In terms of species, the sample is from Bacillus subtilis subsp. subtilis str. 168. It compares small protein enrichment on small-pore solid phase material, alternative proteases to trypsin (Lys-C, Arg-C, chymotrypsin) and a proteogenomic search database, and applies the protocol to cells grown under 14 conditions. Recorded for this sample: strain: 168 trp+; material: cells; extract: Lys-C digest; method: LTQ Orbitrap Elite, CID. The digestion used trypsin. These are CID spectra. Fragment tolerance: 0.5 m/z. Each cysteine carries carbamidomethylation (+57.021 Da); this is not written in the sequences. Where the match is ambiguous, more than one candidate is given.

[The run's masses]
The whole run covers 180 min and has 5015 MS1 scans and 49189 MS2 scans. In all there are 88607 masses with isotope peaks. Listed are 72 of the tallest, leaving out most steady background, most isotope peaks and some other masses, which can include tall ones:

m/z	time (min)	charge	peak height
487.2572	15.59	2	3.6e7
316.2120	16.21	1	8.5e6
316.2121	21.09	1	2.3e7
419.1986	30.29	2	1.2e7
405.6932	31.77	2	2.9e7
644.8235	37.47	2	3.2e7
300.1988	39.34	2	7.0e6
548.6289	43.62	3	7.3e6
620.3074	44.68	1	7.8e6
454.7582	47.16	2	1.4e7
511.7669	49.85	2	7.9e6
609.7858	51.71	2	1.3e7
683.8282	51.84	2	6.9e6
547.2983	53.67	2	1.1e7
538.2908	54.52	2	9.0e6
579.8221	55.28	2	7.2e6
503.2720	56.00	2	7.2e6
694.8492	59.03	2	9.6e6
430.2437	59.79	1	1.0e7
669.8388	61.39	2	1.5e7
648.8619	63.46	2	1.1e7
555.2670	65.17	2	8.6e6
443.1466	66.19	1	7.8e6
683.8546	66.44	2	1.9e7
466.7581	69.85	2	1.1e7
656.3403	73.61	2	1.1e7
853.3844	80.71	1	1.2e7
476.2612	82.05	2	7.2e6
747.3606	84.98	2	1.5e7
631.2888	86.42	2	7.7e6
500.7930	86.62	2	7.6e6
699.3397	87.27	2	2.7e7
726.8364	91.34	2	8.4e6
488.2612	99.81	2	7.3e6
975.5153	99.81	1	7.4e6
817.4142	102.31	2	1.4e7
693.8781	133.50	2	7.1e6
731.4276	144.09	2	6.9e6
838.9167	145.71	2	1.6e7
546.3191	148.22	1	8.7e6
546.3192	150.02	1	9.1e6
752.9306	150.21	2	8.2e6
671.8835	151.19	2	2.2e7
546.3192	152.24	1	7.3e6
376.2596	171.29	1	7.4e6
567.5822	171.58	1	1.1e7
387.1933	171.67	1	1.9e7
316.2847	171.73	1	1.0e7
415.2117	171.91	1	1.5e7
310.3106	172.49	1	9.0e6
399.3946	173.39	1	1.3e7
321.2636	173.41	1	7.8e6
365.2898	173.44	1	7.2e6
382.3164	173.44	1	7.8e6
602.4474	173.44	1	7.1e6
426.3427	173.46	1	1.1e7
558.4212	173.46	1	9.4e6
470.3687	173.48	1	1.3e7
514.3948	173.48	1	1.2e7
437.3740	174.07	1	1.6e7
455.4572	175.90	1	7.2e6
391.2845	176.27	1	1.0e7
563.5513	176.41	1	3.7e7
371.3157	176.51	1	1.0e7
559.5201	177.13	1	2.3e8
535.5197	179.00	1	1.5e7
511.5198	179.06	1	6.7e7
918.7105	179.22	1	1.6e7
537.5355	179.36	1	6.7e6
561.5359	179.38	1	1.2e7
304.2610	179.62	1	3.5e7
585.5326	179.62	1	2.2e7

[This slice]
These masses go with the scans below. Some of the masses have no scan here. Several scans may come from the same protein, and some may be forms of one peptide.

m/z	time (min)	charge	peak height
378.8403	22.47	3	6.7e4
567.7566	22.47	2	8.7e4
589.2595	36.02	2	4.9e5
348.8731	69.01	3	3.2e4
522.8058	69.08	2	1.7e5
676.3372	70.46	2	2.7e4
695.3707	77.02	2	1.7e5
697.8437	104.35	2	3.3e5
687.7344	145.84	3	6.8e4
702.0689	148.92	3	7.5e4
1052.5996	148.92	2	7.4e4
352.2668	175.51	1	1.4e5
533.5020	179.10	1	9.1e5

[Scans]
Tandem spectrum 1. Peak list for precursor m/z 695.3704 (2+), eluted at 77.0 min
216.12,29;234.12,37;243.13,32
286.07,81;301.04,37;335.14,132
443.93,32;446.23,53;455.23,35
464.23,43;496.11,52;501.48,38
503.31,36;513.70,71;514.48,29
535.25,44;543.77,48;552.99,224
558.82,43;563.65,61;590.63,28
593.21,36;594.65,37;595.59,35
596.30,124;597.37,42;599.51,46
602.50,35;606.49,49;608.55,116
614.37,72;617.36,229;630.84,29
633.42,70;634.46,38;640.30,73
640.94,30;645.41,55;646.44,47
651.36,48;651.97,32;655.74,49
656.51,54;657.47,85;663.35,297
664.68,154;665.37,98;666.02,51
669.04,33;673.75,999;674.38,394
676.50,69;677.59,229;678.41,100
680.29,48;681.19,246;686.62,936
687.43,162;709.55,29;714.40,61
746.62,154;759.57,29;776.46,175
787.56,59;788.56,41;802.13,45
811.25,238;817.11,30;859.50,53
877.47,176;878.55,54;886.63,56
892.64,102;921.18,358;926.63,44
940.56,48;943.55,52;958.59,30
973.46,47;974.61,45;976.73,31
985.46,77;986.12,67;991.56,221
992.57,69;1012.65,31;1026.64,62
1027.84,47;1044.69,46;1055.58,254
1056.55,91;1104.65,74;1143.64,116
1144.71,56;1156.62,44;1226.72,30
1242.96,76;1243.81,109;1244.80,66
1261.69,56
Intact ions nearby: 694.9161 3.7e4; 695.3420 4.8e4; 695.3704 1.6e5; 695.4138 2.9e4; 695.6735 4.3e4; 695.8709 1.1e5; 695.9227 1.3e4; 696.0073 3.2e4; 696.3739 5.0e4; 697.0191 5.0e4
Interpreted peaks:
234.12 y2+
335.14 y3+
606.49 y5+
663.35 y6+
776.46 y7+
877.47 y8+
991.56 y9+
1104.65 y10+
552.99 y10++
617.36 y11++
286.07 b2+
614.37 b5+
940.56 b8+
1055.58 b9+
1156.62 b10+
216.12 y2-H2O+
645.41 y6-H2O+
859.50 y8-H2O+
973.46 y9-H2O+
608.55 y11-H2O++
596.30 b5-H2O+
1226.72 b11-NH3+
686.62 precursor-H2O++
878.55 y8+ iso1
992.57 y9+ iso1
1056.55 b9+ iso1
Top candidate: [Carbamyl]-IELNTLGRDTSK
Probability correct: 0.90
Lower-ranked matches: none
Protein: Asparagine--tRNA ligase (asnS, P39772)

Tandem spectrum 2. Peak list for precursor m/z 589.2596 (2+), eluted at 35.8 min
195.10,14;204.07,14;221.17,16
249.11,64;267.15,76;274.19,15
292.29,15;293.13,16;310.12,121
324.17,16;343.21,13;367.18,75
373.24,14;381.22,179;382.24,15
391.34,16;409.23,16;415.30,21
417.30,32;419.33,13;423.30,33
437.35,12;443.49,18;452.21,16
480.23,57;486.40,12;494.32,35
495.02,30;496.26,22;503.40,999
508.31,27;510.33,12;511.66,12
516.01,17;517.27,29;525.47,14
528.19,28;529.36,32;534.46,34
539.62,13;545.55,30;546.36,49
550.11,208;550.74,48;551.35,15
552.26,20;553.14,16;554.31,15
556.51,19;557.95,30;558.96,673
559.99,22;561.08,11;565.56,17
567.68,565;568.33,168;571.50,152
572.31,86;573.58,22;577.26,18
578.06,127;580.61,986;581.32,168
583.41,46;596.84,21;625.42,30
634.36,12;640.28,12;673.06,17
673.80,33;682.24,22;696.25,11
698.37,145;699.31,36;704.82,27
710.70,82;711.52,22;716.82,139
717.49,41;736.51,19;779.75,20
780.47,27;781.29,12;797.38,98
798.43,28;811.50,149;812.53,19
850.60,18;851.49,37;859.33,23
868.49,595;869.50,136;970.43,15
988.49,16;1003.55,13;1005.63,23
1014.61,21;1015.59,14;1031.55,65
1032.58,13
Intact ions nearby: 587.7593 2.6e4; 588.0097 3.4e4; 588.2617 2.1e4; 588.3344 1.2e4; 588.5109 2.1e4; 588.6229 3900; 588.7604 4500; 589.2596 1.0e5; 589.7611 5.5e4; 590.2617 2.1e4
Interpreted peaks:
381.22 y3+
583.41 y5+
698.37 y6+
811.50 y7+
868.49 y8+
1005.63 y9+
503.40 y9++
367.18 b3+
480.23 b4+
682.24 b6+
797.38 b7+
1031.55 b9+
310.12 b2+ or y2+
580.61 precursor-H2O++
382.24 y3+ iso1
699.31 y6+ iso1
798.43 b7+ iso1
812.53 y7+ iso1
869.50 y8+ iso1
1032.58 b9+ iso1
Top candidate: [Carbamyl]-EHGLDSDAYK
Probability correct: 0.90
Lower-ranked matches: none
Protein: Asparagine--tRNA ligase (asnS, P39772)

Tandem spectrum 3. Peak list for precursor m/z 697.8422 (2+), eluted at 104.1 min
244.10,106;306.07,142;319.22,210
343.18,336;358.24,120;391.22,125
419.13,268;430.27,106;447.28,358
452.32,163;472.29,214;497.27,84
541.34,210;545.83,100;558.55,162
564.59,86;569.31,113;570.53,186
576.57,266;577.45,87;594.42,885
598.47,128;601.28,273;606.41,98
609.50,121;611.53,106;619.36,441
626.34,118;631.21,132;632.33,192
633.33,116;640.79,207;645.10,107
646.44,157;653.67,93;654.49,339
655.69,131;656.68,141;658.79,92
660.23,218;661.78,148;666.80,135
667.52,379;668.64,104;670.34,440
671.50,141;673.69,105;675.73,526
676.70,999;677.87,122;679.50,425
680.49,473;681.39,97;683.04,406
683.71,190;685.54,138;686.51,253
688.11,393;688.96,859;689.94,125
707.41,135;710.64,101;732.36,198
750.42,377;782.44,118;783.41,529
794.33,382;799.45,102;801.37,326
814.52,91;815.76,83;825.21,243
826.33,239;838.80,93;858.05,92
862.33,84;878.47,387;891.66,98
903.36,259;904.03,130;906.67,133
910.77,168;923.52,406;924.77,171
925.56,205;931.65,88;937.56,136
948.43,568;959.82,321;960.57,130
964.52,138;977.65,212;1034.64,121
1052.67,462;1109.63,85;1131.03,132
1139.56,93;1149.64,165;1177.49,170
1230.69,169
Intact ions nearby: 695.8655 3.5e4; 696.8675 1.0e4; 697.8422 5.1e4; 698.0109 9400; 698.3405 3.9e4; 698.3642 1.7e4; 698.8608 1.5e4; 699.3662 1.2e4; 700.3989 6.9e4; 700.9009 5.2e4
Interpreted peaks:
319.22 y3+
447.28 y4+
594.42 y5+
707.41 y6+
794.33 y7+
923.52 y8+
1052.67 y9+
576.57 y10++
244.10 b2+
343.18 b3+
472.29 b4+
601.28 b5+
801.37 b7+
948.43 b8+
1177.49 b10+
430.27 y4-NH3+
783.41 b7-H2O+
688.96 precursor-H2O++
Top candidate: [Carbamyl]-AEVEESIFQTAK
Probability correct: 0.85
Lower-ranked matches: none
Protein: Asparagine--tRNA ligase (asnS, P39772)

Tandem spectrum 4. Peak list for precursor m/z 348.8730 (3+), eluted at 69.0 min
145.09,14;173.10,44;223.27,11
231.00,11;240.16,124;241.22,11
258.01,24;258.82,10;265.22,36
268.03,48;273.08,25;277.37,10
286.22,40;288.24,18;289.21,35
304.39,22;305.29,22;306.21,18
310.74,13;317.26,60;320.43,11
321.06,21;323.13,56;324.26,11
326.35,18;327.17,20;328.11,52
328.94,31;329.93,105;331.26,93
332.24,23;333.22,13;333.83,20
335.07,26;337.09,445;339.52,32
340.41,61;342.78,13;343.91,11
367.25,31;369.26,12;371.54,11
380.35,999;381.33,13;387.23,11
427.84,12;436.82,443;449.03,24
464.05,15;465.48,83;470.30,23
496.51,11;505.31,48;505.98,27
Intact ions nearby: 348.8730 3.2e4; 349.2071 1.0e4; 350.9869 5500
Interpreted peaks:
265.22 y4++
329.93 y5++
380.35 y6++
436.82 y7++
465.48 y8++
173.10 b2+
Top candidate: DGLTEILRK
Probability correct: 0.99
Lower-ranked matches: none
Protein: Uncharacterized protein YloU (yloU, O34318)

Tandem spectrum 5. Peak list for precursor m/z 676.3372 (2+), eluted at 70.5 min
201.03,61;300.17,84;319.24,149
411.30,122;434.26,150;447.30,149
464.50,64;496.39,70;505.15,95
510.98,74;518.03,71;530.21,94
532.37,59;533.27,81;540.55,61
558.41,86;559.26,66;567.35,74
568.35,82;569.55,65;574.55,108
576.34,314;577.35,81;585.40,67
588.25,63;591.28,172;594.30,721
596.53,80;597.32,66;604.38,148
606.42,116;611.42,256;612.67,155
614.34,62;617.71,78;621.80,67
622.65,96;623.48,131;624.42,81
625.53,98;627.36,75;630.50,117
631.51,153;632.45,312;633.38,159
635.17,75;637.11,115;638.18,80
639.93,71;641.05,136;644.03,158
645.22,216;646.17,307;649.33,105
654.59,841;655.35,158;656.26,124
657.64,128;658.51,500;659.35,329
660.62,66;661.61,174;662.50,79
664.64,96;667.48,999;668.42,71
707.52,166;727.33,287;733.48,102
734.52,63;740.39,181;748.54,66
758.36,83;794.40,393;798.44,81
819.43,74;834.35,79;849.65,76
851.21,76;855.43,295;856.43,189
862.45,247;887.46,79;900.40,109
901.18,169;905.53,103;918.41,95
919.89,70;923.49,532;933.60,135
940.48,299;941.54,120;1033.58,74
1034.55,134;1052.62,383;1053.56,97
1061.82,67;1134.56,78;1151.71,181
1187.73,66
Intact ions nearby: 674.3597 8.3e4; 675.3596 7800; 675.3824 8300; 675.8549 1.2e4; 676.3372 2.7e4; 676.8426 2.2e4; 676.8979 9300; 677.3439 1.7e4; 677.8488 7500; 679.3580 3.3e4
Compared with scan 3, the neutral mass is about 43.01 Da lighter. The peaks in common include that scan's y3+, y4+, y5+, y6+, y7+, y8+, y9+ and y10++. Shifted by that mass: scan 3's b2+ to 201.03, b3+ to 300.17, b5+ to 558.41, b7+ to 758.36.
Interpreted peaks:
319.24 y3+
447.30 y4+
594.30 y5+
707.52 y6+
794.40 y7+
923.49 y8+
1052.62 y9+
1151.71 y10+
576.34 y10++
641.05 y11++
201.03 b2+
300.17 b3+
558.41 b5+
645.22 b6+
758.36 b7+
1033.58 b9+
1034.55 y9-H2O+
411.30 b4-H2O+
627.36 b6-H2O+
740.39 b7-H2O+
887.46 b8-H2O+
1187.73 b11-H2O+
530.21 a5+
905.53 b8+ or y8-H2O+
667.48 precursor-H2O++
1053.56 y9+ iso1
Top candidate: AEVEESIFQTAK
Probability correct: 0.90
Lower-ranked matches: none
Protein: Asparagine--tRNA ligase (asnS, P39772)

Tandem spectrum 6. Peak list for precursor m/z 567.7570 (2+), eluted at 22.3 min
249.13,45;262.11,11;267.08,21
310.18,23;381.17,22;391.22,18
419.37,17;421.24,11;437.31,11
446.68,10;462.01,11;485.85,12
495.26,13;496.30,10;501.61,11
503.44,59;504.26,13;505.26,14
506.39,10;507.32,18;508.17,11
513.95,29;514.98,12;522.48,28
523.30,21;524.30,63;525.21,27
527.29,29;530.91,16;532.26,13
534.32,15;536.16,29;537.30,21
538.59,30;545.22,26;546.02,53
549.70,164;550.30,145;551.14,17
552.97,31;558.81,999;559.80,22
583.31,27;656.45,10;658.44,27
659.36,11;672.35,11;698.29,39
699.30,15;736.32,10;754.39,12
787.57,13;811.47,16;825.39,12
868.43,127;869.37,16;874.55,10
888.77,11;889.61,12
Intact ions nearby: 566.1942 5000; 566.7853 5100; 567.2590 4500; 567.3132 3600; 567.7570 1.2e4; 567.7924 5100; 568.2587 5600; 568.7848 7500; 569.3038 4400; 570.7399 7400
Relative to scan 2, the neutral mass is about 43.01 Da lighter. Recurring here: scan 2's y3+, y5+, y6+, y8+ and y9++.
Interpreted peaks:
310.18 y2+
381.17 y3+
583.31 y5+
698.29 y6+
868.43 y8+
503.44 y9++
267.08 b2+
249.13 b2-H2O+
524.30 a5+
558.81 precursor-H2O++
699.30 y6+ iso1
869.37 y8+ iso1
Top candidate: EHGLDSDAYK
Probability correct: 0.99
Lower-ranked matches: none
Protein: Asparagine--tRNA ligase (asnS, P39772)

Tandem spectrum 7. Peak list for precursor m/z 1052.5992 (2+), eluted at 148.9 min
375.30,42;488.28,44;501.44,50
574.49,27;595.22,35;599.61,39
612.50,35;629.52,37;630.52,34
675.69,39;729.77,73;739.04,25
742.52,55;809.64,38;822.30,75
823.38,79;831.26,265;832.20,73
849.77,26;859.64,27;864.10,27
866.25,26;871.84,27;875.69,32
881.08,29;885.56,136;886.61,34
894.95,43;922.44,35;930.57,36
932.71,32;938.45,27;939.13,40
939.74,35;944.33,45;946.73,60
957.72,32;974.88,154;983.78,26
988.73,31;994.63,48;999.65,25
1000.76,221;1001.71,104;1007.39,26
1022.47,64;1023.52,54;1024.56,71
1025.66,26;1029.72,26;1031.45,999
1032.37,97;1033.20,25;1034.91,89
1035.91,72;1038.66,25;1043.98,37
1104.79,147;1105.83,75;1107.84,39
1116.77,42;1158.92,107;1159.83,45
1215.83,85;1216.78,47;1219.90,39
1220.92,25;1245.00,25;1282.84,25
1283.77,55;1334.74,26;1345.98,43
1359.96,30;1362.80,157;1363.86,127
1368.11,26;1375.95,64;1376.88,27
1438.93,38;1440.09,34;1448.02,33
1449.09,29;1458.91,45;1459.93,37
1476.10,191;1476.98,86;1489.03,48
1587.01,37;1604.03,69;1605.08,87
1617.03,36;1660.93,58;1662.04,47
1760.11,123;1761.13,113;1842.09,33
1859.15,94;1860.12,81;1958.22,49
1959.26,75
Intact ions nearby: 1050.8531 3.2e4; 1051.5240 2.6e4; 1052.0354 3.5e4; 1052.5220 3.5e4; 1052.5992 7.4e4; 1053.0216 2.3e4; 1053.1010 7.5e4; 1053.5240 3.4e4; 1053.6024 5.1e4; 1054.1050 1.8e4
Interpreted peaks:
501.44 y5+
629.52 y6+
742.52 y7+
946.73 y9+
1104.79 y11+
1219.90 y12+
1375.95 y13+
1489.03 y14+
1617.03 y15+
974.88 y18++
375.30 b3+
885.56 b7+
1000.76 b8+
1158.92 b10+
1215.83 b11+
1362.80 b12+
1476.10 b13+
1604.03 b14+
1660.93 b15+
831.26 b15++
1760.11 b16+
1859.15 b17+
1958.22 b18+
612.50 y6-NH3+
983.78 b8-NH3+
1345.98 b12-NH3+
1458.91 b13-NH3+
1587.01 b14-NH3+
1842.09 b17-NH3+
886.61 b7+ iso1
1001.71 b8+ iso1
1105.83 y11+ iso1
1159.83 b10+ iso1
1216.78 b11+ iso1
1220.92 y12+ iso1
1363.86 b12+ iso1
1376.88 y13+ iso1
1459.93 b13-NH3+ iso1
1476.98 b13+ iso1
1662.04 b15+ iso1
1761.13 b16+ iso1
1860.12 b17+ iso1
Top candidate: [Carbamyl]-IAFLQLRDGTGFIQGVVVK
Probability correct: 0.90
Lower-ranked matches: none
Protein: Asparagine--tRNA ligase (asnS, P39772)

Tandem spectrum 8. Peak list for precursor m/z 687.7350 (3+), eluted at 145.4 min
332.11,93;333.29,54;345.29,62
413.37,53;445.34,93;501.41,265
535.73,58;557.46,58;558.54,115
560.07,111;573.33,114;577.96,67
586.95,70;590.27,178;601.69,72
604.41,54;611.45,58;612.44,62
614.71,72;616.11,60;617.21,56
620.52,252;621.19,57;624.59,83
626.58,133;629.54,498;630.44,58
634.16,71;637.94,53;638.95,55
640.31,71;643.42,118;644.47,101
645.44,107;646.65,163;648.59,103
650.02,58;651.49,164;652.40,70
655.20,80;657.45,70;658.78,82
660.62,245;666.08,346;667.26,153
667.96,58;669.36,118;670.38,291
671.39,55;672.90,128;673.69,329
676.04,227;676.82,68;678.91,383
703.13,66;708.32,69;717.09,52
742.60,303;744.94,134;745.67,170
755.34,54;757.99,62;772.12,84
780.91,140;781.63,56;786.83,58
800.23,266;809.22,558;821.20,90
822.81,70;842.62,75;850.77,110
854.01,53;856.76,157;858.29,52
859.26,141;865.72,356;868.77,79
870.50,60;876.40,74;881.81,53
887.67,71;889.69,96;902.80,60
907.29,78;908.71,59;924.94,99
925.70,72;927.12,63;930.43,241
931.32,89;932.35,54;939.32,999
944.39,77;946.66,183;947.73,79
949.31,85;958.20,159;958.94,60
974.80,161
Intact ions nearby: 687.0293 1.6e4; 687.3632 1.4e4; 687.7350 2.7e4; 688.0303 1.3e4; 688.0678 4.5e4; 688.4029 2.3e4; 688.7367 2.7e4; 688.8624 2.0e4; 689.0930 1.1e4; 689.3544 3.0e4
Relative to scan 7, the neutral mass is about 43.00 Da lighter. Recurring here: that scan's y5+, y6+, y7+, y9+ and y18++. Shifted by that mass: that scan's b3+ to 332.11, b7+ to 842.62.
Interpreted peaks:
345.29 y3+
501.41 y5+
629.54 y6+
742.60 y7+
889.69 y8+
946.66 y9+
744.94 y14++
809.22 y15++
865.72 y16++
939.32 y17++
974.80 y18++
332.11 b3+
445.34 b4+
573.33 b5+
842.62 b7+
558.54 b10++
660.62 b12++
859.26 b16++
958.20 b18++
630.44 y6+ iso1
947.73 y9+ iso1
Top candidate: IAFLQLRDGTGFIQGVVVK
Probability correct: 0.99
Lower-ranked matches: none
Protein: Asparagine--tRNA ligase (asnS, P39772)

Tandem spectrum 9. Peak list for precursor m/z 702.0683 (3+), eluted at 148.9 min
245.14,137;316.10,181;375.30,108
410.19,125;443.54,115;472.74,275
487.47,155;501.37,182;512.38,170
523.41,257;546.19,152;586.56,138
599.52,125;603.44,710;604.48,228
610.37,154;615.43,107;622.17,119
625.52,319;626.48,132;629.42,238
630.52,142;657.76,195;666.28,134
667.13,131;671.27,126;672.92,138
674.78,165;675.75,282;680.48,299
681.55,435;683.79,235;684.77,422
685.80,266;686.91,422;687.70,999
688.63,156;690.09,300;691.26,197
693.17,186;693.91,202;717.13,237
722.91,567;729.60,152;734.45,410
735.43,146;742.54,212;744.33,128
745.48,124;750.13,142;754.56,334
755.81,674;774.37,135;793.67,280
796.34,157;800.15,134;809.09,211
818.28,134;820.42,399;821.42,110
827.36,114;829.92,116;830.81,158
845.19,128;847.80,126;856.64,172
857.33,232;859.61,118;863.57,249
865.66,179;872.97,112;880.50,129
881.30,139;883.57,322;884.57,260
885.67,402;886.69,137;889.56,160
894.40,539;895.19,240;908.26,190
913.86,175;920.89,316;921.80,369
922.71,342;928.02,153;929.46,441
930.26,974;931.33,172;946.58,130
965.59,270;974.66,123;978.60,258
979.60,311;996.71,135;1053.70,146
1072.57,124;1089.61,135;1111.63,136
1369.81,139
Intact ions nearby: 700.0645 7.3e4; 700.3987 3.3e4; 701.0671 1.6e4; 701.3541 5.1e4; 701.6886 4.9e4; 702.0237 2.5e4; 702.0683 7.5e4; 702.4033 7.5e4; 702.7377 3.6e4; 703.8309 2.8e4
Same neutral mass as scan 7, in a different charge state and at about the same time. The peaks in common include that scan's b3+, b7+, y5+, y6+, y7+, y9+ and y18++.
Interpreted peaks:
501.37 y5+
629.42 y6+
742.54 y7+
889.56 y8+
946.58 y9+
610.37 y12++
809.09 y15++
865.66 y16++
974.66 y18++
375.30 b3+
885.67 b7+
443.54 b7++
880.50 b16++
930.26 b17++
979.60 b18++
729.60 b6+ or b13-H2O++
886.69 b7+ iso1
Top candidate: [Carbamyl]-IAFLQLRDGTGFIQGVVVK
Probability correct: 0.85
Lower-ranked matches: none
Protein: Asparagine--tRNA ligase (asnS, P39772)

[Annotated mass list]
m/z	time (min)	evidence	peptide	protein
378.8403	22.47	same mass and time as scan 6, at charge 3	EHGLDSDAYK	asnS
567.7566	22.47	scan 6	EHGLDSDAYK	asnS
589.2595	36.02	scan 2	[Carbamyl]-EHGLDSDAYK	asnS
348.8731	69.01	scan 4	DGLTEILRK	yloU
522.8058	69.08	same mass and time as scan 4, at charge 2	DGLTEILRK	yloU
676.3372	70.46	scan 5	AEVEESIFQTAK	asnS
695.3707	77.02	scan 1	[Carbamyl]-IELNTLGRDTSK	asnS
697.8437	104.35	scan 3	[Carbamyl]-AEVEESIFQTAK	asnS
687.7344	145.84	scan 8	IAFLQLRDGTGFIQGVVVK	asnS
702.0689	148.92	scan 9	[Carbamyl]-IAFLQLRDGTGFIQGVVVK	asnS
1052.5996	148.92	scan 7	[Carbamyl]-IAFLQLRDGTGFIQGVVVK	asnS
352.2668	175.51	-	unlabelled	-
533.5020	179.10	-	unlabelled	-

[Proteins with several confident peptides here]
- Scans 1, 2, 3, 5, 6, 7, 8 and 9: 4 peptides of Asparagine--tRNA ligase (asnS, P39772). These scans cover residues 31-61, 255-266 and 373-382 of its 430 residues.